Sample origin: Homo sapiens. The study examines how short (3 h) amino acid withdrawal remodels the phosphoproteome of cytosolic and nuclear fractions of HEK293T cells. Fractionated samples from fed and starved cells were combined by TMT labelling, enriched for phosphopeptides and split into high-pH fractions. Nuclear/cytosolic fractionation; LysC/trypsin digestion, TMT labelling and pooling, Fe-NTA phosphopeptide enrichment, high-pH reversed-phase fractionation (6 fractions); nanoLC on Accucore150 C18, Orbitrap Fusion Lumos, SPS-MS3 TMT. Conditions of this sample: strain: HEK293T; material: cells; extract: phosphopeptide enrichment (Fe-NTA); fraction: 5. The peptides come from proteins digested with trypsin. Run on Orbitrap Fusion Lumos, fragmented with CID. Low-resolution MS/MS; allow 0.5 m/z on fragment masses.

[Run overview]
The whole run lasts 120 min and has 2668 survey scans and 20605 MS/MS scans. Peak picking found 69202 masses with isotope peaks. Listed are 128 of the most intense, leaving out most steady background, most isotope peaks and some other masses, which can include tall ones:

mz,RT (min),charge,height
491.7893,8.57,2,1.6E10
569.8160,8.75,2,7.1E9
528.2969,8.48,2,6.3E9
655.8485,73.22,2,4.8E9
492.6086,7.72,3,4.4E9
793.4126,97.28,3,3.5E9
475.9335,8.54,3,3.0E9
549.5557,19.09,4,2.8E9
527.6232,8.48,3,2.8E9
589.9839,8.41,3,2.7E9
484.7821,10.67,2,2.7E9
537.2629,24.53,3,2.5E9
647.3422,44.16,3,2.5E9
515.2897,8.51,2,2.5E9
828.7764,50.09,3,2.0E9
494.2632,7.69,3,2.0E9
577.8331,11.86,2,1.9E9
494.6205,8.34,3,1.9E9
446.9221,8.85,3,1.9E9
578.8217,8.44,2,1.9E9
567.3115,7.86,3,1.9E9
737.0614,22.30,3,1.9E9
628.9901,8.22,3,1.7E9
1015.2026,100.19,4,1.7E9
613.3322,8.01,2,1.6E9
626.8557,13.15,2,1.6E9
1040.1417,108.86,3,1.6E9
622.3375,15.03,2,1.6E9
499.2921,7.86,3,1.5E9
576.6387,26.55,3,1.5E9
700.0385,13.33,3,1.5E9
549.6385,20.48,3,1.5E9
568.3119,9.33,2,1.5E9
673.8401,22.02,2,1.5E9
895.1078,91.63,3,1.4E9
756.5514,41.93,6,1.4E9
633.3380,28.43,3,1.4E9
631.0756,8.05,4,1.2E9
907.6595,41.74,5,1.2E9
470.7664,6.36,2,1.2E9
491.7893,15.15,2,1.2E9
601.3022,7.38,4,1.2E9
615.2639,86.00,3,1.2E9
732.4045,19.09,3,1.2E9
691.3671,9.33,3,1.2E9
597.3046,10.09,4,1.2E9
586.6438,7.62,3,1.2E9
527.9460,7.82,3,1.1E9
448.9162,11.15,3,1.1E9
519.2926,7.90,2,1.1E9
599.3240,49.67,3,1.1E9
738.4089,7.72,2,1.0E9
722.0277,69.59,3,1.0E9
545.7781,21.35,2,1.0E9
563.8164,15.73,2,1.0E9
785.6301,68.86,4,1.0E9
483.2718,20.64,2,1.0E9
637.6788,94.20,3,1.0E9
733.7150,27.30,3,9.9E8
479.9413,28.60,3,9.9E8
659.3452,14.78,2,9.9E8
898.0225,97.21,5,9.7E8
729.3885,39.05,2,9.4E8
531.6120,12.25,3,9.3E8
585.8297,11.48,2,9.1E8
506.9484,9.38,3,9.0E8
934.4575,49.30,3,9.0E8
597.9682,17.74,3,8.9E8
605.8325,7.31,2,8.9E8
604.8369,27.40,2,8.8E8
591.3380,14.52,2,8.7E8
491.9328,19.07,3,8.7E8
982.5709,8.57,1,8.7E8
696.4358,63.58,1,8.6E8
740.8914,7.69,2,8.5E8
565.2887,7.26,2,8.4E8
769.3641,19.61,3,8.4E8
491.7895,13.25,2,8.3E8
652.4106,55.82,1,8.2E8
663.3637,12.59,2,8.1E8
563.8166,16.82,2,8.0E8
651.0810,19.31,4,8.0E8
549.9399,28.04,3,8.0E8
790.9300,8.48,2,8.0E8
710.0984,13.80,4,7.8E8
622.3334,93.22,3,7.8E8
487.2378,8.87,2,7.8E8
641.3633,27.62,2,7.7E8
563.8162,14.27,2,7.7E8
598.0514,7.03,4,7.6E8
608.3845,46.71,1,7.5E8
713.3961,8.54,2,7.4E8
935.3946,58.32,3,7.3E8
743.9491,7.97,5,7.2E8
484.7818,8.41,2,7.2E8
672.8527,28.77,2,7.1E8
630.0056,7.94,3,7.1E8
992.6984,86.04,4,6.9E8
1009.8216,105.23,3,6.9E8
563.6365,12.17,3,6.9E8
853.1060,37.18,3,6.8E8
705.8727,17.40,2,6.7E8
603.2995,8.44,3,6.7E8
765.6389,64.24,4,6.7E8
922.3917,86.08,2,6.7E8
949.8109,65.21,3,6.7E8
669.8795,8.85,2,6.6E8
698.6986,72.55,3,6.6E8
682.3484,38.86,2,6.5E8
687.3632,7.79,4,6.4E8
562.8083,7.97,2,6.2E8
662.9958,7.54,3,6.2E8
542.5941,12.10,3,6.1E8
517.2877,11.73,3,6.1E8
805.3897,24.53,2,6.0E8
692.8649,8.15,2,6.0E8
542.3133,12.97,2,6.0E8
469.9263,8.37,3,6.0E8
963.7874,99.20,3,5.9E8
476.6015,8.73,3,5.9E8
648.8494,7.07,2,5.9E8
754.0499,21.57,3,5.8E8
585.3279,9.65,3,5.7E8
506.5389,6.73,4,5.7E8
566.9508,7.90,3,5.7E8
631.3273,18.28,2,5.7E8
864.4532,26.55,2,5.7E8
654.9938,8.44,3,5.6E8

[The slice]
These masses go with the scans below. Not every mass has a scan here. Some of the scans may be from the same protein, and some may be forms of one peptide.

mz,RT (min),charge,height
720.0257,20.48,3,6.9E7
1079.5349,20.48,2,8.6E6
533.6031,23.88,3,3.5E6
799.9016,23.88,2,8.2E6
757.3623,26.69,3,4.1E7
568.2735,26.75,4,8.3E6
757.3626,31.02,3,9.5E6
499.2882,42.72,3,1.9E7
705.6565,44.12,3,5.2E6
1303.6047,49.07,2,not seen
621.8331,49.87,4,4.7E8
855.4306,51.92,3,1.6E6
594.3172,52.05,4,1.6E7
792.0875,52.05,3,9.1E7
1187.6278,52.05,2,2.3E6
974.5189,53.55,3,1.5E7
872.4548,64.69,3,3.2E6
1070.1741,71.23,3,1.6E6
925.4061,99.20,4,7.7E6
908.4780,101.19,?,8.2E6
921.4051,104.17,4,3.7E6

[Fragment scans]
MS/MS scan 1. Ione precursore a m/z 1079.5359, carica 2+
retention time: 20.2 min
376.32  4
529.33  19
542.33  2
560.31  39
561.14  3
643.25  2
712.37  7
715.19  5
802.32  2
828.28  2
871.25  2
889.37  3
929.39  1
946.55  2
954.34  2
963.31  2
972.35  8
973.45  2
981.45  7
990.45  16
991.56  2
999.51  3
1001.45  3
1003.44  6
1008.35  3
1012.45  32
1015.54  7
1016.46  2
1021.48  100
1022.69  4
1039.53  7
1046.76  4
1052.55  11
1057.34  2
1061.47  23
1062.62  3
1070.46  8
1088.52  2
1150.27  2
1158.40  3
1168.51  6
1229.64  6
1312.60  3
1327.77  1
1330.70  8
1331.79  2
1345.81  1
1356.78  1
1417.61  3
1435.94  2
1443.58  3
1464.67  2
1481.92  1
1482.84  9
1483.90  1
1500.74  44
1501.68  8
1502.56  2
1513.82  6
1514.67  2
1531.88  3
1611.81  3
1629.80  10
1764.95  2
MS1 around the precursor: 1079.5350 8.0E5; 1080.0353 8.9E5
Proposed sequence: [TMT6plex]-PSDSVSSTPAATST[Phospho]PSK[TMT6plex]
Certainty: 0.90
Could also be: [TMT6plex]-PSDSVSSTPAATSTPS[Phospho]K[TMT6plex], 0.05
Positional isomers that this scan does not fully resolve.
Protein: Cip1-interacting zinc finger protein (CIZ1, Q9ULV3)
Peak labels under the best match:
376.32  4 y1
529.33  19 b3
542.33  2 ?
560.31  39 y3
561.14  3 y3 isotope
643.25  2 ?
712.37  7 ?
715.19  5 ?
802.32  2 b6
828.28  2 y5
871.25  2 ?
889.37  3 b7
929.39  1 ?
946.55  2 ?
954.34  2 ?
963.31  2 ?
972.35  8 b8-H2O
973.45  2 ?
981.45  7 ?
990.45  16 b8
991.56  2 b8 isotope
999.51  3 ?
1001.45  3 ?
1003.44  6 ?
1008.35  3 ?
1012.45  32 ?
1015.54  7 ?
1016.46  2 ?
1021.48  100 ?
1022.69  4 ?
1039.53  7 ?
1046.76  4 ?
1052.55  11 ?
1057.34  2 ?
1061.47  23 ?
1062.62  3 ?
1070.46  8 parent-H2O(2+)
1088.52  2 ?
1150.27  2 ?
1158.40  3 ?
1168.51  6 y9
1229.64  6 b11
1312.60  3 b12-H2O
1327.77  1 ?
1330.70  8 b12
1331.79  2 b12 isotope
1345.81  1 y12-H3PO4
1356.78  1 ?
1417.61  3 b13
1435.94  2 ?
1443.58  3 y12
1464.67  2 ?
1481.92  1 ?
1482.84  9 ?
1483.90  1 ?
1500.74  44 b14-H3PO4
1501.68  8 b14-H3PO4 isotope
1502.56  2 ?
1513.82  6 ?
1514.67  2 ?
1531.88  3 y14-H3PO4
1611.81  3 y14-H2O
1629.80  10 y14
1764.95  2 ?

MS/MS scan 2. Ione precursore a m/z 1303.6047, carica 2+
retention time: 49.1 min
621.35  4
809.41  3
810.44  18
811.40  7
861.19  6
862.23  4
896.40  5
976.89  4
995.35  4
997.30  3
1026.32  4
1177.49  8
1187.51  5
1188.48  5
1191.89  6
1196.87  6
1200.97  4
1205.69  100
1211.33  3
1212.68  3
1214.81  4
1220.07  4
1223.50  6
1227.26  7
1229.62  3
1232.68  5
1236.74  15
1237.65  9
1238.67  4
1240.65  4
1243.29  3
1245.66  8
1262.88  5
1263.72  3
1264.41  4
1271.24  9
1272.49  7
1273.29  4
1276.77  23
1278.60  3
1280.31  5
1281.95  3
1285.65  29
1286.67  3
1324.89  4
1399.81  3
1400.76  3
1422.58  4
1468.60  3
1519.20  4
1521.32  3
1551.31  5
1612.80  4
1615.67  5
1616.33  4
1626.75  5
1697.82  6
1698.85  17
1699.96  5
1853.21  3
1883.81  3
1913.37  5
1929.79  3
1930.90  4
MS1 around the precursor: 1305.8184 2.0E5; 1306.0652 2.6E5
Proposed sequence: [TMT6plex]-SFNYS[Phospho]PNSSTSEVSSTSASK[TMT6plex] picked at isotope +1
Certainty: 0.70
Could also be: [TMT6plex]-S[Phospho]FNYSPNSSTSEVSSTSASK[TMT6plex] picked at isotope +1, 0.10; [TMT6plex]-SFNYSPNS[Phospho]STSEVSSTSASK[TMT6plex] picked at isotope +1, 0.05
Positional isomers that this scan does not fully resolve.
Protein: Regulation of nuclear pre-mRNA domain-containing protein 2 (RPRD2, Q5VT52)
Peak labels under the best match:
621.35  4 y4
809.41  3 y6
810.44  18 b5-H3PO4
811.40  7 b5-H3PO4 isotope
861.19  6 ?
862.23  4 ?
896.40  5 y7
976.89  4 ?
995.35  4 ?
997.30  3 ?
1026.32  4 ?
1177.49  8 ?
1187.51  5 ?
1188.48  5 b8-H2O
1191.89  6 ?
1196.87  6 ?
1200.97  4 ?
1205.69  100 ?
1211.33  3 ?
1212.68  3 ?
1214.81  4 ?
1220.07  4 ?
1223.50  6 ?
1227.26  7 ?
1229.62  3 ?
1232.68  5 ?
1236.74  15 ?
1237.65  9 ?
1238.67  4 ?
1240.65  4 ?
1243.29  3 ?
1245.66  8 ?
1262.88  5 ?
1263.72  3 ?
1264.41  4 ?
1271.24  9 ?
1272.49  7 ?
1273.29  4 ?
1276.77  23 b9-NH3
1278.60  3 ?
1280.31  5 ?
1281.95  3 ?
1285.65  29 ?
1286.67  3 ?
1324.89  4 ?
1399.81  3 y12
1400.76  3 y12 isotope
1422.58  4 ?
1468.60  3 y13-H2O
1519.20  4 ?
1521.32  3 ?
1551.31  5 ?
1612.80  4 ?
1615.67  5 ?
1616.33  4 ?
1626.75  5 ?
1697.82  6 y15
1698.85  17 b14-H3PO4
1699.96  5 b14-H3PO4 isotope
1853.21  3 ?
1883.81  3 b15
1913.37  5 ?
1929.79  3 y17-H3PO4
1930.90  4 y17-H3PO4 isotope

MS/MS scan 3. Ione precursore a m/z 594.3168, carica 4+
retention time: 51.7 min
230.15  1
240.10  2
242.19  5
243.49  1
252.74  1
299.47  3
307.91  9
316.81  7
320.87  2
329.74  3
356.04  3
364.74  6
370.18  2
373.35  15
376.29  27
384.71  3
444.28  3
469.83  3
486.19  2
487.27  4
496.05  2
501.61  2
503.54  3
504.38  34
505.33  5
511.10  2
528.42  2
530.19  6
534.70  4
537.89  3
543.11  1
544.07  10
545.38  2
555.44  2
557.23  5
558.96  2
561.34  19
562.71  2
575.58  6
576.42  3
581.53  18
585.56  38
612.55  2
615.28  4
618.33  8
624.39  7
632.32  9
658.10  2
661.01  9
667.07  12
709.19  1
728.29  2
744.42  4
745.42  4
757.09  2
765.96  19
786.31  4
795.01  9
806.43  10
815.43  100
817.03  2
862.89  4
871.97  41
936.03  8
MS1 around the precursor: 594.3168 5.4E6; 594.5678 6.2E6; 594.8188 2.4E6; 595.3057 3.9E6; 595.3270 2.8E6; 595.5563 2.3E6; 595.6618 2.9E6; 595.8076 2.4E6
Proposed sequence: [TMT6plex]-QAQTQTS[Phospho]PEHLVLQQK[TMT6plex]
Certainty: 0.98
Protein: Cip1-interacting zinc finger protein (CIZ1, Q9ULV3)
Peak labels:
230.15  1 ?
240.10  2 ?
242.19  5 ?
243.49  1 ?
252.74  1 ?
299.47  3 ?
307.91  9 ?
316.81  7 ?
320.87  2 ?
329.74  3 ?
356.04  3 ?
364.74  6 ?
370.18  2 ?
373.35  15 y4(2+)
376.29  27 y1
384.71  3 ?
444.28  3 ?
469.83  3 ?
486.19  2 ?
487.27  4 y2-NH3
496.05  2 ?
501.61  2 ?
503.54  3 ?
504.38  34 y2
505.33  5 y2 isotope
511.10  2 ?
528.42  2 ?
530.19  6 ?
534.70  4 ?
537.89  3 ?
543.11  1 ?
544.07  10 ?
545.38  2 ?
555.44  2 ?
557.23  5 b3
558.96  2 ?
561.34  19 ?
562.71  2 ?
575.58  6 ?
576.42  3 ?
581.53  18 ?
585.56  38 ?
612.55  2 y8(2+)
615.28  4 ?
618.33  8 ?
624.39  7 ?
632.32  9 y3
658.10  2 ?
661.01  9 y9(2+)
667.07  12 ?
709.19  1 ?
728.29  2 ?
744.42  4 y10(2+)
745.42  4 ?
757.09  2 ?
765.96  19 b11(2+)
786.31  4 ?
795.01  9 y11(2+)
806.43  10 b12-H2O(2+)
815.43  100 b12(2+)
817.03  2 ?
862.89  4 ?
871.97  41 b13(2+)
936.03  8 b14(2+)

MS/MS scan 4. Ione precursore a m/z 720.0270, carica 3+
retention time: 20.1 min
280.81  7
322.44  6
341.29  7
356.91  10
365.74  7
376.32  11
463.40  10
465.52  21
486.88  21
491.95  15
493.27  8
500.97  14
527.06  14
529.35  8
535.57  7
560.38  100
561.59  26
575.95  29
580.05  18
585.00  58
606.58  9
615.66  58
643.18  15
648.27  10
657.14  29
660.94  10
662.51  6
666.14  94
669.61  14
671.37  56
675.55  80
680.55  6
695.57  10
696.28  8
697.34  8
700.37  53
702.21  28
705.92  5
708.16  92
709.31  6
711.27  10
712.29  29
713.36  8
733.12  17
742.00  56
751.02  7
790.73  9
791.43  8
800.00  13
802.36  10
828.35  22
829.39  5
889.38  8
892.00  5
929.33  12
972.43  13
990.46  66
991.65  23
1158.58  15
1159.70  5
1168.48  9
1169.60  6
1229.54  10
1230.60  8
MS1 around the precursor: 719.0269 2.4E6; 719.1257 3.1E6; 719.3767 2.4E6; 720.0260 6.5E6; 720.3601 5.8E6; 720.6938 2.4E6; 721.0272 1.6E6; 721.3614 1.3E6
The same neutral mass as scan 1, in a different charge state and at about the same time. The peaks in common include that scan's b6, b7, b8, b11, y1, y3, y5 and y9.
Proposed sequence: [TMT6plex]-PSDSVSSTPAATST[Phospho]PSK[TMT6plex]
Certainty: 0.60
Could also be: [TMT6plex]-PSDSVSSTPAATS[Phospho]TPSK[TMT6plex], 0.35
Positional isomers that this scan does not fully resolve.
Protein: Cip1-interacting zinc finger protein (CIZ1, Q9ULV3)
Peak labels under the best match:
280.81  7 y3(2+)
322.44  6 y4-H3PO4(2+)
341.29  7 ?
356.91  10 ?
365.74  7 y5-H3PO4(2+)
376.32  11 y1
463.40  10 y2
465.52  21 y6(2+)
486.88  21 b8-H2O(2+)
491.95  15 ?
493.27  8 ?
500.97  14 y7(2+)
527.06  14 ?
529.35  8 b3
535.57  7 ?
560.38  100 y3
561.59  26 ?
575.95  29 y9-H2O(2+)
580.05  18 b10(2+)
585.00  58 y9(2+)
606.58  9 b11-H2O(2+)
615.66  58 b11(2+)
643.18  15 ?
648.27  10 ?
657.14  29 ?
660.94  10 ?
662.51  6 ?
666.14  94 b12(2+)
669.61  14 ?
671.37  56 ?
675.55  80 ?
680.55  6 ?
695.57  10 ?
696.28  8 ?
697.34  8 ?
700.37  53 b13-H2O(2+)
702.21  28 ?
705.92  5 ?
708.16  92 ?
709.31  6 ?
711.27  10 ?
712.29  29 ?
713.36  8 ?
733.12  17 ?
742.00  56 ?
751.02  7 b14-H3PO4(2+)
790.73  9 ?
791.43  8 ?
800.00  13 b14(2+)
802.36  10 b6
828.35  22 y5
829.39  5 y5 isotope
889.38  8 b7
892.00  5 b16(2+)
929.33  12 y6
972.43  13 b8-H2O
990.46  66 b8
991.65  23 b8 isotope
1158.58  15 b10
1159.70  5 b10 isotope
1168.48  9 y9
1169.60  6 y9 isotope
1229.54  10 b11
1230.60  8 b11 isotope

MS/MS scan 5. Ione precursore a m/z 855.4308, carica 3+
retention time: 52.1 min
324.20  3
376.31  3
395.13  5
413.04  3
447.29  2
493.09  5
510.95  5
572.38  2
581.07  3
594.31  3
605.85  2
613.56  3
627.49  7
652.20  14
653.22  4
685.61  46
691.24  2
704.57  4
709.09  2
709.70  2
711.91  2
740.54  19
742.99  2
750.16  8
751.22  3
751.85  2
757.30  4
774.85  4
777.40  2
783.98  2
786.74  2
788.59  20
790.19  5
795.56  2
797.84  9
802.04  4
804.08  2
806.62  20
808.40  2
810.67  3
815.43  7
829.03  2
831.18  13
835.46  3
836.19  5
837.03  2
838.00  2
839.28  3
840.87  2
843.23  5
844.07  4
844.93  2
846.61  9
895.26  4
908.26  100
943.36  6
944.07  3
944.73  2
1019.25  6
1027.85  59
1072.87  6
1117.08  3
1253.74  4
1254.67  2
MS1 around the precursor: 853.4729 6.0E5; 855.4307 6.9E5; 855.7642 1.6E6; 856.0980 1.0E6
Proposed sequence: [Acetyl]-S[Phospho]ETAPAAPAAPAPAEK[TMT6plex]T[Phospho]PVK[TMT6plex]
Certainty: 0.85
Could also be: [Acetyl]-SET[Phospho]APAAPAAPAPAEK[TMT6plex]T[Phospho]PVK[TMT6plex], 0.15
Positional isomers that this scan does not fully resolve.
Protein: Histone H1.4 (H1-4, P10412)
Peak labels under the best match:
324.20  3 ?
376.31  3 y1
395.13  5 ?
413.04  3 b4-H3PO4
447.29  2 ?
493.09  5 b4-H2O
510.95  5 ?
572.38  2 ?
581.07  3 ?
594.31  3 ?
605.85  2 ?
613.56  3 ?
627.49  7 ?
652.20  14 b7-H3PO4
653.22  4 b7-H3PO4 isotope
685.61  46 y16(3+)
691.24  2 ?
704.57  4 ?
709.09  2 ?
709.70  2 ?
711.91  2 ?
740.54  19 ?
742.99  2 ?
750.16  8 b7
751.22  3 b7 isotope
751.85  2 ?
757.30  4 ?
774.85  4 ?
777.40  2 ?
783.98  2 ?
786.74  2 ?
788.59  20 y10(2+)
790.19  5 ?
795.56  2 ?
797.84  9 ?
802.04  4 ?
804.08  2 ?
806.62  20 ?
808.40  2 ?
810.67  3 y12-H3PO4(2+)
815.43  7 ?
829.03  2 ?
831.18  13 ?
835.46  3 ?
836.19  5 ?
837.03  2 ?
838.00  2 ?
839.28  3 ?
840.87  2 ?
843.23  5 ?
844.07  4 ?
844.93  2 ?
846.61  9 ?
895.26  4 ?
908.26  100 y13(2+)
943.36  6 ?
944.07  3 ?
944.73  2 ?
1019.25  6 ?
1027.85  59 y16(2+)
1072.87  6 ?
1117.08  3 ?
1253.74  4 ?
1254.67  2 ?

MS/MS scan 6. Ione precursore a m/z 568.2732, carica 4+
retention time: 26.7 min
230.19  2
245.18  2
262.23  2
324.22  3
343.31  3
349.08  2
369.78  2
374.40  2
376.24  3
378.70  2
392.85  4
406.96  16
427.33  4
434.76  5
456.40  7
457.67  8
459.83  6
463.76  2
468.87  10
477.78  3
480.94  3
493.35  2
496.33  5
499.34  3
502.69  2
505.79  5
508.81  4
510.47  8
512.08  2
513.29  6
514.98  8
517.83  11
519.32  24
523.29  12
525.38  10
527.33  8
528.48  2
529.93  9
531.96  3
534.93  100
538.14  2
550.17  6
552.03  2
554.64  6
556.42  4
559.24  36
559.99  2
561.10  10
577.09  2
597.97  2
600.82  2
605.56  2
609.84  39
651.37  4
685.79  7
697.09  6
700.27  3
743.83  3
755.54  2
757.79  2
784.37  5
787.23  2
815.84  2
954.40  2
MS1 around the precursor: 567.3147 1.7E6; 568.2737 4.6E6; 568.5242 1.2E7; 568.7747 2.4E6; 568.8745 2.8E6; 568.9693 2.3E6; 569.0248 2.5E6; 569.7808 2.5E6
Proposed sequence: [TMT6plex]-IISPGSST[Phospho]PSSTRS[Phospho]PPPGR
Certainty: 0.80
Could also be: [TMT6plex]-IISPGSS[Phospho]TPSSTRS[Phospho]PPPGR, 0.15
Positional isomers that this scan does not fully resolve.
Protein: Regulation of nuclear pre-mRNA domain-containing protein 2 (RPRD2, Q5VT52)
Peak labels under the best match:
230.19  2 ?
245.18  2 ?
262.23  2 ?
324.22  3 ?
343.31  3 b1
349.08  2 ?
369.78  2 ?
374.40  2 ?
376.24  3 ?
378.70  2 ?
392.85  4 ?
406.96  16 y11(3+)
427.33  4 ?
434.76  5 ?
456.40  7 b2
457.67  8 ?
459.83  6 ?
463.76  2 ?
468.87  10 y9-H3PO4(2+)
477.78  3 ?
480.94  3 ?
493.35  2 ?
496.33  5 ?
499.34  3 ?
502.69  2 ?
505.79  5 ?
508.81  4 ?
510.47  8 ?
512.08  2 ?
513.29  6 ?
514.98  8 ?
517.83  11 y9(2+)
519.32  24 y14-H2O(3+)
523.29  12 y5
525.38  10 b3-H2O or y14(3+)
527.33  8 ?
528.48  2 ?
529.93  9 ?
531.96  3 ?
534.93  100 ?
538.14  2 ?
550.17  6 ?
552.03  2 ?
554.64  6 ?
556.42  4 ?
559.24  36 ?
559.99  2 ?
561.10  10 y10(2+) or y11-H3PO4(2+)
577.09  2 ?
597.97  2 ?
600.82  2 ?
605.56  2 ?
609.84  39 y11(2+)
651.37  4 y12-H3PO4(2+)
685.79  7 ?
697.09  6 ?
700.27  3 y12(2+)
743.83  3 y13(2+)
755.54  2 ?
757.79  2 ?
784.37  5 b6
787.23  2 y14(2+)
815.84  2 ?
954.40  2 ?

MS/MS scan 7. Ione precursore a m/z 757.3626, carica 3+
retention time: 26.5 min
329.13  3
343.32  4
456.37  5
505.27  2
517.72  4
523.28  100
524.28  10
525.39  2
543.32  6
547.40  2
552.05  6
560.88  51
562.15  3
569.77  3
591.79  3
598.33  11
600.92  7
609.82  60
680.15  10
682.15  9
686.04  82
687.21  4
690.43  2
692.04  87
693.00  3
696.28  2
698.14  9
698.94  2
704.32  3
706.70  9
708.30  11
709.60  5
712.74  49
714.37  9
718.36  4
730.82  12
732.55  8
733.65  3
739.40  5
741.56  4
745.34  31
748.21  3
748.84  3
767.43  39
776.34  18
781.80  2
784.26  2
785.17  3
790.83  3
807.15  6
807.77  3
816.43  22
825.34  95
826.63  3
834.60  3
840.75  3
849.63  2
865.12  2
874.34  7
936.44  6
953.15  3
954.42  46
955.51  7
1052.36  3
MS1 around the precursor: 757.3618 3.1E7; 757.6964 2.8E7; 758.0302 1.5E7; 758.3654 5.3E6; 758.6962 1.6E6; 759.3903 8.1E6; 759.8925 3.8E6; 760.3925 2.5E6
Proposed sequence: [TMT6plex]-IIS[Phospho]PGSSTPSSTRS[Phospho]PPPGR
Certainty: 0.45
Could also be: [TMT6plex]-IISPGSST[Phospho]PSSTRS[Phospho]PPPGR, 0.25; [TMT6plex]-IISPGS[Phospho]STPSSTRS[Phospho]PPPGR, 0.15; [TMT6plex]-IISPGSS[Phospho]TPSSTRS[Phospho]PPPGR, 0.15
Positional isomers that this scan does not fully resolve.
Protein: Regulation of nuclear pre-mRNA domain-containing protein 2 (RPRD2, Q5VT52)
Peak labels under the best match:
329.13  3 y3
343.32  4 b1
456.37  5 b2
505.27  2 ?
517.72  4 ?
523.28  100 y5
524.28  10 y5 isotope
525.39  2 ?
543.32  6 ?
547.40  2 ?
552.05  6 ?
560.88  51 y11-H3PO4(2+) or y10(2+)
562.15  3 ?
569.77  3 b10-H3PO4(2+)
591.79  3 ?
598.33  11 ?
600.92  7 ?
609.82  60 y11(2+)
680.15  10 ?
682.15  9 ?
686.04  82 ?
687.21  4 ?
690.43  2 y6
692.04  87 ?
693.00  3 ?
696.28  2 ?
698.14  9 ?
698.94  2 ?
704.32  3 ?
706.70  9 ?
708.30  11 ?
709.60  5 ?
712.74  49 b12(2+)
714.37  9 ?
718.36  4 ?
730.82  12 ?
732.55  8 ?
733.65  3 ?
739.40  5 ?
741.56  4 ?
745.34  31 ?
748.21  3 ?
748.84  3 ?
767.43  39 ?
776.34  18 y15(2+)
781.80  2 ?
784.26  2 ?
785.17  3 ?
790.83  3 ?
807.15  6 ?
807.77  3 ?
816.43  22 ?
825.34  95 b14-H3PO4(2+)
826.63  3 ?
834.60  3 ?
840.75  3 ?
849.63  2 ?
865.12  2 ?
874.34  7 ?
936.44  6 y9-H3PO4
953.15  3 ?
954.42  46 b8-H3PO4
955.51  7 b8-H3PO4 isotope
1052.36  3 ?

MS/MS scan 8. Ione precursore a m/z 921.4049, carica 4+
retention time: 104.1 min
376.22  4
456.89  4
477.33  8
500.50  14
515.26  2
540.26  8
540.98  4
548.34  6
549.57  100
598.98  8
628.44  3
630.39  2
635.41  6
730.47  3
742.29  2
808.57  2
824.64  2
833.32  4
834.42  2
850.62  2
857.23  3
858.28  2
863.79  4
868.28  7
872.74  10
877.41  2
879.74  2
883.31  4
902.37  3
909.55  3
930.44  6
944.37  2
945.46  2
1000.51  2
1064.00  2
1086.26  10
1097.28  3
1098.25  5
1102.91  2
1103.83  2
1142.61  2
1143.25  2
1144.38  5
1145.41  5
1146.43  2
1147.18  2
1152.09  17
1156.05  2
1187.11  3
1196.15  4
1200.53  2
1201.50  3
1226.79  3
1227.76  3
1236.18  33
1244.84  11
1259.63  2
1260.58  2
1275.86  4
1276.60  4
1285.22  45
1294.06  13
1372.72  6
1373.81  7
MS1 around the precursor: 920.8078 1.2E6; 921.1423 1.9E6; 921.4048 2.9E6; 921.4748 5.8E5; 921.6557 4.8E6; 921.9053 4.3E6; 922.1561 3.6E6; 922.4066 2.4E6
Proposed sequence: [TMT6plex]-LTALNDSSLDLSMDS[Phospho]DNS[Phospho]MSVPS[Phospho]PTSATK[TMT6plex]
Certainty: 0.50
Could also be: [TMT6plex]-LTALNDSSLDLS[Phospho]MDSDNS[Phospho]MSVPS[Phospho]PTSATK[TMT6plex], 0.15; [TMT6plex]-LTALNDSSLDLS[Phospho]MDS[Phospho]DNSMSVPS[Phospho]PTSATK[TMT6plex], 0.10; [TMT6plex]-LTALNDSSLDLSMDS[Phospho]DNSMS[Phospho]VPS[Phospho]PTSATK[TMT6plex], 0.10
Positional isomers that this scan does not fully resolve.
Protein: Poly(A) polymerase alpha (PAPOLA, P51003)
Peak labels under the best match:
376.22  4 y1
456.89  4 ?
477.33  8 y2
500.50  14 y8-H3PO4(2+)
515.26  2 ?
540.26  8 ?
540.98  4 ?
548.34  6 y3
549.57  100 y8(2+) or y9-H3PO4(2+)
598.98  8 y9(2+)
628.44  3 b4
630.39  2 ?
635.41  6 y4
730.47  3 ?
742.29  2 ?
808.57  2 ?
824.64  2 ?
833.32  4 ?
834.42  2 ?
850.62  2 ?
857.23  3 ?
858.28  2 ?
863.79  4 ?
868.28  7 ?
872.74  10 ?
877.41  2 ?
879.74  2 ?
883.31  4 ?
902.37  3 ?
909.55  3 ?
930.44  6 ?
944.37  2 ?
945.46  2 ?
1000.51  2 y7
1064.00  2 ?
1086.26  10 b18-H3PO4(2+)
1097.28  3 ?
1098.25  5 ?
1102.91  2 ?
1103.83  2 ?
1142.61  2 ?
1143.25  2 ?
1144.38  5 ?
1145.41  5 ?
1146.43  2 ?
1147.18  2 ?
1152.09  17 ?
1156.05  2 y18(2+)
1187.11  3 ?
1196.15  4 ?
1200.53  2 ?
1201.50  3 ?
1226.79  3 ?
1227.76  3 ?
1236.18  33 ?
1244.84  11 b21-H3PO4(2+)
1259.63  2 b10
1260.58  2 b10 isotope
1275.86  4 ?
1276.60  4 ?
1285.22  45 ?
1294.06  13 ?
1372.72  6 b11
1373.81  7 ?

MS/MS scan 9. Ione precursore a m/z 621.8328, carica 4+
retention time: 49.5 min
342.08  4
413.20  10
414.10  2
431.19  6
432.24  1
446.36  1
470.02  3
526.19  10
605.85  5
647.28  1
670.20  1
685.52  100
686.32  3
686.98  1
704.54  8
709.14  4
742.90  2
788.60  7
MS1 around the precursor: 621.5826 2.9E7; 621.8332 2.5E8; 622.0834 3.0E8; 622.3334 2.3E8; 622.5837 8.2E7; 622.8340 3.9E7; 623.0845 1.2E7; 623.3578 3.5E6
Proposed sequence: [Acetyl]-SETAPAAPAAPAPAEK[TMT6plex]T[Phospho]PVK[TMT6plex]
Certainty: 0.90
Protein: Histone H1.4 (H1-4, P10412)
Peak labels:
342.08  4 b3-H2O
413.20  10 b4-H2O
414.10  2 b4-H2O isotope
431.19  6 b4
432.24  1 b4 isotope
446.36  1 ?
470.02  3 ?
526.19  10 y10(3+)
605.85  5 y13(3+)
647.28  1 ?
670.20  1 ?
685.52  100 y16(3+)
686.32  3 ?
686.98  1 ?
704.54  8 y8(2+)
709.14  4 y17(3+)
742.90  2 y18(3+)
788.60  7 y10(2+)

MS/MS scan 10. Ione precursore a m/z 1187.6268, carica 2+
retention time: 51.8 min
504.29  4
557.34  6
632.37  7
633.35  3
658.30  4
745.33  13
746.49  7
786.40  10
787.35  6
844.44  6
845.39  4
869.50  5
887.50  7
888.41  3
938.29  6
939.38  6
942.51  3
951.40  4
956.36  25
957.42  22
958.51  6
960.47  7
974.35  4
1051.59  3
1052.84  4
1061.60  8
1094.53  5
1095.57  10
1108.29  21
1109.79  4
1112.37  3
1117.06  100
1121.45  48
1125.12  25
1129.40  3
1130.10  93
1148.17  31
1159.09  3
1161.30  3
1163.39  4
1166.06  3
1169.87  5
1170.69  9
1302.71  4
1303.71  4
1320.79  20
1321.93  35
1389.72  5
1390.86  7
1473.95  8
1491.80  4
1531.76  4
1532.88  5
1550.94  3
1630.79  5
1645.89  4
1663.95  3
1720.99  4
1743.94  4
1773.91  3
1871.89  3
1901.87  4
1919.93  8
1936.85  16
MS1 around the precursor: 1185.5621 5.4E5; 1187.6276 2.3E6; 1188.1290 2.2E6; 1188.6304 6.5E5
The same neutral mass as scan 3, at another charge and at about the same time. Recurring here: that scan's b3, y2 and y3.
Proposed sequence: [TMT6plex]-QAQTQTS[Phospho]PEHLVLQQK[TMT6plex]
Certainty: 0.98
Protein: Cip1-interacting zinc finger protein (CIZ1, Q9ULV3)
Peak labels:
504.29  4 y2
557.34  6 b3
632.37  7 y3
633.35  3 y3 isotope
658.30  4 b4
745.33  13 y4
746.49  7 y4 isotope
786.40  10 b5
787.35  6 b5 isotope
844.44  6 y5
845.39  4 ?
869.50  5 b6-H2O
887.50  7 b6
888.41  3 b6 isotope
938.29  6 ?
939.38  6 ?
942.51  3 ?
951.40  4 ?
956.36  25 b7-H3PO4
957.42  22 ?
958.51  6 ?
960.47  7 ?
974.35  4 ?
1051.59  3 ?
1052.84  4 ?
1061.60  8 ?
1094.53  5 y7
1095.57  10 ?
1108.29  21 ?
1109.79  4 ?
1112.37  3 ?
1117.06  100 ?
1121.45  48 ?
1125.12  25 ?
1129.40  3 ?
1130.10  93 ?
1148.17  31 ?
1159.09  3 ?
1161.30  3 ?
1163.39  4 ?
1166.06  3 ?
1169.87  5 ?
1170.69  9 ?
1302.71  4 y9-H2O
1303.71  4 ?
1320.79  20 y9
1321.93  35 ?
1389.72  5 y10-H3PO4
1390.86  7 ?
1473.95  8 ?
1491.80  4 ?
1531.76  4 b12-H3PO4
1532.88  5 ?
1550.94  3 ?
1630.79  5 ?
1645.89  4 ?
1663.95  3 ?
1720.99  4 ?
1743.94  4 ?
1773.91  3 ?
1871.89  3 ?
1901.87  4 ?
1919.93  8 ?
1936.85  16 ?

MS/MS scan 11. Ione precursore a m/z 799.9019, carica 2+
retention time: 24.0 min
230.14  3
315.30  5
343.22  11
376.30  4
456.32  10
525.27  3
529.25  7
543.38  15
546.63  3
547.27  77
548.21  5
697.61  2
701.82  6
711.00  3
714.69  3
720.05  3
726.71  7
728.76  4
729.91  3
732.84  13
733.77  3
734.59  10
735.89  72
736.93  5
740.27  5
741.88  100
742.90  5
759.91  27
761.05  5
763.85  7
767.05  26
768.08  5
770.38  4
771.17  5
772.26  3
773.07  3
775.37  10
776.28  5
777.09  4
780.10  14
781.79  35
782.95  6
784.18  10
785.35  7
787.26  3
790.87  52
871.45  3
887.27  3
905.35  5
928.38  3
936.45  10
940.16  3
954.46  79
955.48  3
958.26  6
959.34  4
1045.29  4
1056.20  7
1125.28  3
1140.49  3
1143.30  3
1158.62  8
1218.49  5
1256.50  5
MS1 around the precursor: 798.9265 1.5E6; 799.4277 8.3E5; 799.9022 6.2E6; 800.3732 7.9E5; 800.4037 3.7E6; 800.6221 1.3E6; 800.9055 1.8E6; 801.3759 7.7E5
Proposed sequence: [TMT6plex]-IISPGSST[Phospho]PSSTR
Certainty: 0.90
Protein: Regulation of nuclear pre-mRNA domain-containing protein 2 (RPRD2, Q5VT52)
Peak labels:
230.14  3 ?
315.30  5 a1
343.22  11 b1
376.30  4 ?
456.32  10 b2
525.27  3 b3-H2O
529.25  7 y5-H2O
543.38  15 b3
546.63  3 ?
547.27  77 y5
548.21  5 y5 isotope
697.61  2 ?
701.82  6 ?
711.00  3 ?
714.69  3 ?
720.05  3 ?
726.71  7 ?
728.76  4 ?
729.91  3 ?
732.84  13 ?
733.77  3 ?
734.59  10 ?
735.89  72 ?
736.93  5 ?
740.27  5 ?
741.88  100 ?
742.90  5 ?
759.91  27 ?
761.05  5 ?
763.85  7 ?
767.05  26 ?
768.08  5 ?
770.38  4 ?
771.17  5 ?
772.26  3 ?
773.07  3 ?
775.37  10 ?
776.28  5 ?
777.09  4 ?
780.10  14 ?
781.79  35 ?
782.95  6 ?
784.18  10 ?
785.35  7 ?
787.26  3 ?
790.87  52 parent-H2O(2+)
871.45  3 b7
887.27  3 ?
905.35  5 ?
928.38  3 ?
936.45  10 ?
940.16  3 ?
954.46  79 b8-H3PO4
955.48  3 b8-H3PO4 isotope
958.26  6 ?
959.34  4 ?
1045.29  4 ?
1056.20  7 ?
1125.28  3 ?
1140.49  3 ?
1143.30  3 ?
1158.62  8 y12-H3PO4
1218.49  5 b10-H2O
1256.50  5 y12

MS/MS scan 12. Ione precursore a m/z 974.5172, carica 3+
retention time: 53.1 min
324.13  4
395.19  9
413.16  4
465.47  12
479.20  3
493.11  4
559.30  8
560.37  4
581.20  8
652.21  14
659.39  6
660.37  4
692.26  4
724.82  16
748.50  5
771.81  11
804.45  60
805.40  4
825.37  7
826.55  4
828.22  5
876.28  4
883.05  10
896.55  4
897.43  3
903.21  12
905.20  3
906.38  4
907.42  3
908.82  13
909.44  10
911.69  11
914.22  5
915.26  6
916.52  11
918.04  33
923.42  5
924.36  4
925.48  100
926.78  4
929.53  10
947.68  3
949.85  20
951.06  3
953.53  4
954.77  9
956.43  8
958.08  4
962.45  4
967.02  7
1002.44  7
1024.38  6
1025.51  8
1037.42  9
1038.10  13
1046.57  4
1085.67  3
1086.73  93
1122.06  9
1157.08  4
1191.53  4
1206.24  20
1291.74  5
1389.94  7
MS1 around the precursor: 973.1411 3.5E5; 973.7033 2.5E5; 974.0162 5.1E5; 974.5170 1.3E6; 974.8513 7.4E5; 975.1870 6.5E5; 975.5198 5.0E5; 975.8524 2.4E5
Compared with scan 5, this peptide measures about 357.26 Da heavier. Moved by the same mass, divided by the ion's charge: that scan's y10(2+) to 967.02 (y11(2+) here), y13(2+) to 1086.73 (y14(2+) here), y16(2+) to 1206.24 (y17(2+) here), y16(3+) to 804.45 (y17(3+) here).
Proposed sequence: [Acetyl]-S[Phospho]ETAPAAPAAPAPAEK[TMT6plex]T[Phospho]PVK[TMT6plex]K[TMT6plex]
Certainty: 0.80
Could also be: [Acetyl]-SET[Phospho]APAAPAAPAPAEK[TMT6plex]T[Phospho]PVK[TMT6plex]K[TMT6plex], 0.15
Positional isomers that this scan does not fully resolve.
Protein: Histone H1.4 (H1-4, P10412)
Peak labels under the best match:
324.13  4 ?
395.19  9 ?
413.16  4 b4-H3PO4
465.47  12 y4(2+)
479.20  3 ?
493.11  4 b4-H2O
559.30  8 ?
560.37  4 ?
581.20  8 b6-H3PO4
652.21  14 b7-H3PO4
659.39  6 ?
660.37  4 ?
692.26  4 ?
724.82  16 y14(3+)
748.50  5 ?
771.81  11 ?
804.45  60 y17(3+)
805.40  4 ?
825.37  7 ?
826.55  4 ?
828.22  5 ?
876.28  4 ?
883.05  10 y9(2+)
896.55  4 ?
897.43  3 ?
903.21  12 ?
905.20  3 ?
906.38  4 b16(2+)
907.42  3 ?
908.82  13 ?
909.44  10 y10-H2O(2+)
911.69  11 y4-H2O
914.22  5 ?
915.26  6 ?
916.52  11 ?
918.04  33 y11-H3PO4(2+) or b9
923.42  5 ?
924.36  4 ?
925.48  100 ?
926.78  4 ?
929.53  10 y4
947.68  3 ?
949.85  20 ?
951.06  3 ?
953.53  4 y12-H3PO4(2+)
954.77  9 ?
956.43  8 ?
958.08  4 ?
962.45  4 ?
967.02  7 y11(2+)
1002.44  7 y12(2+)
1024.38  6 ?
1025.51  8 ?
1037.42  9 ?
1038.10  13 y13(2+)
1046.57  4 ?
1085.67  3 ?
1086.73  93 y14(2+)
1122.06  9 y15(2+)
1157.08  4 y17-H3PO4(2+)
1191.53  4 ?
1206.24  20 y17(2+)
1291.74  5 ?
1389.94  7 ?

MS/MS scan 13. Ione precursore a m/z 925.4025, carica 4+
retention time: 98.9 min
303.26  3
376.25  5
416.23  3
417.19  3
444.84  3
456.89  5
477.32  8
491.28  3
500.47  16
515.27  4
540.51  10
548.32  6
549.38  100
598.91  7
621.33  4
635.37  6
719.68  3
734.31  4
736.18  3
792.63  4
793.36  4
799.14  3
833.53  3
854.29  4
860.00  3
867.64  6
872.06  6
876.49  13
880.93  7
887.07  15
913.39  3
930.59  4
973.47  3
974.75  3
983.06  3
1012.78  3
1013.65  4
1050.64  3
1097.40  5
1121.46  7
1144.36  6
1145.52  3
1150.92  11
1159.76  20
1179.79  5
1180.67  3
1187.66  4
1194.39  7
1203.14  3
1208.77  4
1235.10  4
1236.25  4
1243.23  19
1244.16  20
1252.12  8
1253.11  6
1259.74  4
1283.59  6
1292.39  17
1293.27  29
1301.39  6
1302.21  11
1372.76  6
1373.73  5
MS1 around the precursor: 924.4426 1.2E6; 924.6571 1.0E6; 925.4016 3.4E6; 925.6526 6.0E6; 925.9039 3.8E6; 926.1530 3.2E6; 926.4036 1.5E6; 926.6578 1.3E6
Proposed sequence: [TMT6plex]-LTALNDSSLDLS[Phospho]M[Oxidation]DS[Phospho]DNSMSVPS[Phospho]PTSATK[TMT6plex]
Certainty: 0.30
Could also be: [TMT6plex]-LTALNDSSLDLSM[Oxidation]DS[Phospho]DNS[Phospho]MSVPS[Phospho]PTSATK[TMT6plex], 0.20; [TMT6plex]-LTALNDSSLDLS[Phospho]M[Oxidation]DSDNS[Phospho]MSVPS[Phospho]PTSATK[TMT6plex], 0.20; [TMT6plex]-LTALNDSSLDLSMDS[Phospho]DNS[Phospho]M[Oxidation]SVPS[Phospho]PTSATK[TMT6plex], 0.15
Positional isomers that this scan does not fully resolve.
Protein: Poly(A) polymerase alpha (PAPOLA, P51003)
Peak labels under the best match:
303.26  3 ?
376.25  5 y1
416.23  3 a2
417.19  3 ?
444.84  3 ?
456.89  5 ?
477.32  8 y2
491.28  3 ?
500.47  16 y8-H3PO4(2+)
515.27  4 b3
540.51  10 ?
548.32  6 y3
549.38  100 y8(2+)
598.91  7 ?
621.33  4 ?
635.37  6 y4
719.68  3 ?
734.31  4 ?
736.18  3 ?
792.63  4 ?
793.36  4 ?
799.14  3 ?
833.53  3 y6
854.29  4 ?
860.00  3 ?
867.64  6 ?
872.06  6 ?
876.49  13 ?
880.93  7 ?
887.07  15 ?
913.39  3 ?
930.59  4 ?
973.47  3 ?
974.75  3 ?
983.06  3 ?
1012.78  3 ?
1013.65  4 ?
1050.64  3 ?
1097.40  5 ?
1121.46  7 ?
1144.36  6 ?
1145.52  3 ?
1150.92  11 ?
1159.76  20 b19-H3PO4(2+)
1179.79  5 ?
1180.67  3 ?
1187.66  4 ?
1194.39  7 ?
1203.14  3 b20-H3PO4(2+)
1208.77  4 ?
1235.10  4 ?
1236.25  4 ?
1243.23  19 b20-H2O(2+)
1244.16  20 ?
1252.12  8 b20(2+)
1253.11  6 ?
1259.74  4 b10
1283.59  6 y10
1292.39  17 b21-H2O(2+)
1293.27  29 ?
1301.39  6 ?
1302.21  11 ?
1372.76  6 b11
1373.73  5 b11 isotope

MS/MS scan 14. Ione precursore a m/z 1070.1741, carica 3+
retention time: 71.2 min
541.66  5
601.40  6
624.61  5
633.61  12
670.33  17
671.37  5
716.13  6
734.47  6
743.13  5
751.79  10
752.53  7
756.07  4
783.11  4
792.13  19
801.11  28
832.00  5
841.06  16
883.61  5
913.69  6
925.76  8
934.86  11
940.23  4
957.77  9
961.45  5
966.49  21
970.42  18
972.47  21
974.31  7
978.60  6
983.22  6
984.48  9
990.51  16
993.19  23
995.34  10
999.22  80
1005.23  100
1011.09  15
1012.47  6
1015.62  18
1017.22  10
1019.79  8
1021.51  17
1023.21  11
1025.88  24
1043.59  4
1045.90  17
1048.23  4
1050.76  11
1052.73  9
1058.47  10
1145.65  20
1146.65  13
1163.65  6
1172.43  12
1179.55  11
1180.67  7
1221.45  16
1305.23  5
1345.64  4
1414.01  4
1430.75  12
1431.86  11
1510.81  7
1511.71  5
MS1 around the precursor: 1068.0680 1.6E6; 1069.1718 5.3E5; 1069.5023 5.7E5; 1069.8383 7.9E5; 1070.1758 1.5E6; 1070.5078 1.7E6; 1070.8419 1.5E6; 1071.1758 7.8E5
Proposed sequence: [TMT6plex]-NTGVS[Phospho]PASRPS[Phospho]PGT[Phospho]PTSPSNLTSGLK[TMT6plex]
Certainty: 0.30
Could also be: [TMT6plex]-NTGVS[Phospho]PASRPS[Phospho]PGTPTS[Phospho]PSNLTSGLK[TMT6plex], 0.30; [TMT6plex]-NTGVS[Phospho]PASRPSPGT[Phospho]PTS[Phospho]PSNLTSGLK[TMT6plex], 0.10; [TMT6plex]-NTGVSPAS[Phospho]RPS[Phospho]PGT[Phospho]PTSPSNLTSGLK[TMT6plex], 0.10
Positional isomers that this scan does not fully resolve.
Protein: Regulation of nuclear pre-mRNA domain-containing protein 2 (RPRD2, Q5VT52), if the peptide is right
Peak labels under the best match:
541.66  5 ?
601.40  6 b4
624.61  5 ?
633.61  12 ?
670.33  17 b5-H3PO4
671.37  5 b5-H3PO4 isotope
716.13  6 y12(2+)
734.47  6 y5
743.13  5 ?
751.79  10 ?
752.53  7 ?
756.07  4 ?
783.11  4 ?
792.13  19 ?
801.11  28 ?
832.00  5 ?
841.06  16 b14-H3PO4(2+)
883.61  5 y15(2+)
913.69  6 ?
925.76  8 ?
934.86  11 ?
940.23  4 b16-H3PO4(2+)
957.77  9 ?
961.45  5 y7
966.49  21 y17-H3PO4(2+)
970.42  18 ?
972.47  21 ?
974.31  7 ?
978.60  6 ?
983.22  6 ?
984.48  9 ?
990.51  16 ?
993.19  23 ?
995.34  10 ?
999.22  80 ?
1005.23  100 ?
1011.09  15 ?
1012.47  6 ?
1015.62  18 y17(2+)
1017.22  10 ?
1019.79  8 ?
1021.51  17 ?
1023.21  11 ?
1025.88  24 ?
1043.59  4 ?
1045.90  17 ?
1048.23  4 ?
1050.76  11 ?
1052.73  9 ?
1058.47  10 ?
1145.65  20 y9
1146.65  13 y9 isotope
1163.65  6 y20-H2O(2+)
1172.43  12 ?
1179.55  11 b9
1180.67  7 b9 isotope
1221.45  16 y21(2+)
1305.23  5 y23-H3PO4(2+)
1345.64  4 b11-H3PO4
1414.01  4 ?
1430.75  12 y12
1431.86  11 y12 isotope
1510.81  7 ?
1511.71  5 ?

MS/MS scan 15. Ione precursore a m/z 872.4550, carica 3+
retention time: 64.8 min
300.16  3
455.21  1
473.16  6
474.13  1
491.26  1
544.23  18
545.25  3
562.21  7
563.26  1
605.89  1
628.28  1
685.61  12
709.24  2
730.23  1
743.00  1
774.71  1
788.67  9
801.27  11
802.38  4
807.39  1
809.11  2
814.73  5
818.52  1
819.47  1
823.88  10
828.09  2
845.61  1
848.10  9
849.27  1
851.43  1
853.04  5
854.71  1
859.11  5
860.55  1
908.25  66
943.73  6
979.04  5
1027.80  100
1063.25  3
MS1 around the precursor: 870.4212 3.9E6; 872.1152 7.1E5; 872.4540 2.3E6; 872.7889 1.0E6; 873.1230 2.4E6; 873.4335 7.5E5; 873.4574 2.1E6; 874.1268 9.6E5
Against scan 5, this peptide measures about 51.07 Da heavier. Shared peaks include scan 5's y10(2+), y13(2+), y16(2+) and y16(3+). Shifted by that mass: scan 5's b7 to 801.27 (b8 here).
Proposed sequence: [Acetyl]-MSETAPAAPAAPAPAEK[TMT6plex]T[Phospho]PVK[TMT6plex]
Certainty: 0.90
Protein: Histone H1.4 (H1-4, P10412)
Peak labels:
300.16  3 ?
455.21  1 ?
473.16  6 b4-H2O
474.13  1 b4-H2O isotope
491.26  1 ?
544.23  18 b5-H2O
545.25  3 b5-H2O isotope
562.21  7 b5
563.26  1 b5 isotope
605.89  1 ?
628.28  1 ?
685.61  12 y16(3+)
709.24  2 y17(3+)
730.23  1 ?
743.00  1 ?
774.71  1 ?
788.67  9 y10(2+)
801.27  11 b8
802.38  4 b8 isotope
807.39  1 ?
809.11  2 ?
814.73  5 ?
818.52  1 ?
819.47  1 ?
823.88  10 y11(2+)
828.09  2 ?
845.61  1 ?
848.10  9 ?
849.27  1 ?
851.43  1 ?
853.04  5 ?
854.71  1 ?
859.11  5 y13-H3PO4(2+)
860.55  1 ?
908.25  66 y13(2+)
943.73  6 y14(2+)
979.04  5 ?
1027.80  100 y16(2+)
1063.25  3 y17(2+)

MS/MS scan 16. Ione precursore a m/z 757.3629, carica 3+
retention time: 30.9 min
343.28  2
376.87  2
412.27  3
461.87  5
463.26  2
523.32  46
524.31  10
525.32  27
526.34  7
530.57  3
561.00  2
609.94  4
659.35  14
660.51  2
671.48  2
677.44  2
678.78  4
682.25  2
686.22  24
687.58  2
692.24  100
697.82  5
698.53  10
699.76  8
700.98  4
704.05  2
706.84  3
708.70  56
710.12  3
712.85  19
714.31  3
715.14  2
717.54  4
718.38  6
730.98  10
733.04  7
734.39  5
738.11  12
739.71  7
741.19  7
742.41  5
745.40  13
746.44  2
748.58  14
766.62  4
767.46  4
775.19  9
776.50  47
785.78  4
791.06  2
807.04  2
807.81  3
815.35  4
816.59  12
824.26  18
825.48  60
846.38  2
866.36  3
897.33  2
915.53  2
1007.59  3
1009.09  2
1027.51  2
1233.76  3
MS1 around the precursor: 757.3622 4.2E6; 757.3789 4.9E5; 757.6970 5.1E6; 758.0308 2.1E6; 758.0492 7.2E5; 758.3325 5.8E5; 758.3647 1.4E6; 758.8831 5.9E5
Proposed sequence: [TMT6plex]-IIS[Phospho]PGSSTPSSTRS[Phospho]PPPGR
Certainty: 0.95
Protein: Regulation of nuclear pre-mRNA domain-containing protein 2 (RPRD2, Q5VT52)
Peak labels:
343.28  2 b1
376.87  2 ?
412.27  3 ?
461.87  5 ?
463.26  2 ?
523.32  46 y5
524.31  10 y5 isotope
525.32  27 b3-H3PO4
526.34  7 ?
530.57  3 ?
561.00  2 ?
609.94  4 ?
659.35  14 ?
660.51  2 ?
671.48  2 ?
677.44  2 ?
678.78  4 ?
682.25  2 ?
686.22  24 ?
687.58  2 ?
692.24  100 ?
697.82  5 ?
698.53  10 y14-H3PO4(2+)
699.76  8 ?
700.98  4 ?
704.05  2 ?
706.84  3 ?
708.70  56 ?
710.12  3 ?
712.85  19 b12(2+)
714.31  3 ?
715.14  2 ?
717.54  4 ?
718.38  6 ?
730.98  10 ?
733.04  7 ?
734.39  5 ?
738.11  12 ?
739.71  7 ?
741.19  7 ?
742.41  5 ?
745.40  13 ?
746.44  2 ?
748.58  14 y7-H3PO4
766.62  4 ?
767.46  4 ?
775.19  9 ?
776.50  47 ?
785.78  4 ?
791.06  2 ?
807.04  2 ?
807.81  3 ?
815.35  4 ?
816.59  12 ?
824.26  18 y16(2+)
825.48  60 b14-H3PO4(2+)
846.38  2 ?
866.36  3 ?
897.33  2 ?
915.53  2 y18-H3PO4(2+)
1007.59  3 ?
1009.09  2 ?
1027.51  2 ?
1233.76  3 ?

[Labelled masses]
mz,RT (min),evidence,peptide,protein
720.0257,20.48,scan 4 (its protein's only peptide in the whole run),[TMT6plex]-PSDSVSSTPAATST[Phospho]PSK[TMT6plex] (site uncertain),CIZ1 (rests on one peptide)
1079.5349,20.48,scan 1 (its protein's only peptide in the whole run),[TMT6plex]-PSDSVSSTPAATST[Phospho]PSK[TMT6plex] (site uncertain),CIZ1 (rests on one peptide)
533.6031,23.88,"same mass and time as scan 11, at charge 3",[TMT6plex]-IISPGSST[Phospho]PSSTR,RPRD2
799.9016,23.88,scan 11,[TMT6plex]-IISPGSST[Phospho]PSSTR,RPRD2
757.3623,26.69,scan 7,[TMT6plex]-IIS[Phospho]PGSSTPSSTRS[Phospho]PPPGR (site uncertain),RPRD2
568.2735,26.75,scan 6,[TMT6plex]-IISPGSST[Phospho]PSSTRS[Phospho]PPPGR (site uncertain),RPRD2
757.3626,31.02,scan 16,[TMT6plex]-IIS[Phospho]PGSSTPSSTRS[Phospho]PPPGR,RPRD2
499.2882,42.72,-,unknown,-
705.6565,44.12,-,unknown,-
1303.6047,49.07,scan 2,[TMT6plex]-SFNYS[Phospho]PNSSTSEVSSTSASK[TMT6plex] picked at isotope +1 (site uncertain),RPRD2
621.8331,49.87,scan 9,[Acetyl]-SETAPAAPAAPAPAEK[TMT6plex]T[Phospho]PVK[TMT6plex],H1-4
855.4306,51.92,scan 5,[Acetyl]-S[Phospho]ETAPAAPAAPAPAEK[TMT6plex]T[Phospho]PVK[TMT6plex] (site uncertain),H1-4
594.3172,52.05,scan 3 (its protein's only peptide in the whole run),[TMT6plex]-QAQTQTS[Phospho]PEHLVLQQK[TMT6plex],CIZ1 (rests on one peptide)
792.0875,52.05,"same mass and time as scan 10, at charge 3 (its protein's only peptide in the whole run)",[TMT6plex]-QAQTQTS[Phospho]PEHLVLQQK[TMT6plex],CIZ1 (rests on one peptide)
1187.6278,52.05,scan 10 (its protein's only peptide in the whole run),[TMT6plex]-QAQTQTS[Phospho]PEHLVLQQK[TMT6plex],CIZ1 (rests on one peptide)
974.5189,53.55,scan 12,[Acetyl]-S[Phospho]ETAPAAPAAPAPAEK[TMT6plex]T[Phospho]PVK[TMT6plex]K[TMT6plex] (site uncertain),H1-4
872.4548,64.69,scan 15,[Acetyl]-MSETAPAAPAAPAPAEK[TMT6plex]T[Phospho]PVK[TMT6plex],H1-4
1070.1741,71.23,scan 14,[TMT6plex]-NTGVS[Phospho]PASRPS[Phospho]PGT[Phospho]PTSPSNLTSGLK[TMT6plex] (only a guess),"RPRD2, if the peptide is right"
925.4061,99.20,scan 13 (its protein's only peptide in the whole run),[TMT6plex]-LTALNDSSLDLS[Phospho]M[Oxidation]DS[Phospho]DNSMSVPS[Phospho]PTSATK[TMT6plex] (site uncertain),PAPOLA (rests on one peptide)
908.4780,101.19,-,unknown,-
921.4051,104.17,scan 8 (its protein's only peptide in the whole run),[TMT6plex]-LTALNDSSLDLSMDS[Phospho]DNS[Phospho]MSVPS[Phospho]PTSATK[TMT6plex] (site uncertain),PAPOLA (rests on one peptide)

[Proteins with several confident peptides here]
- Scans 1, 3, 4 and 10: 2 peptides of Cip1-interacting zinc finger protein (CIZ1, Q9ULV3). These scans cover residues 344-359 and 572-588 of its 898 residues.
- Scans 2, 6, 7, 11 and 16: 3 peptides of Regulation of nuclear pre-mRNA domain-containing protein 2 (RPRD2, Q5VT52). These scans cover residues 589-608 and 756-774 of its 1461 residues. Scan 14 may belong here too.
- Scans 5, 9, 12 and 15: 3 peptides of Histone H1.4 (H1-4, P10412). These scans cover residues 1-22 of its 219 residues.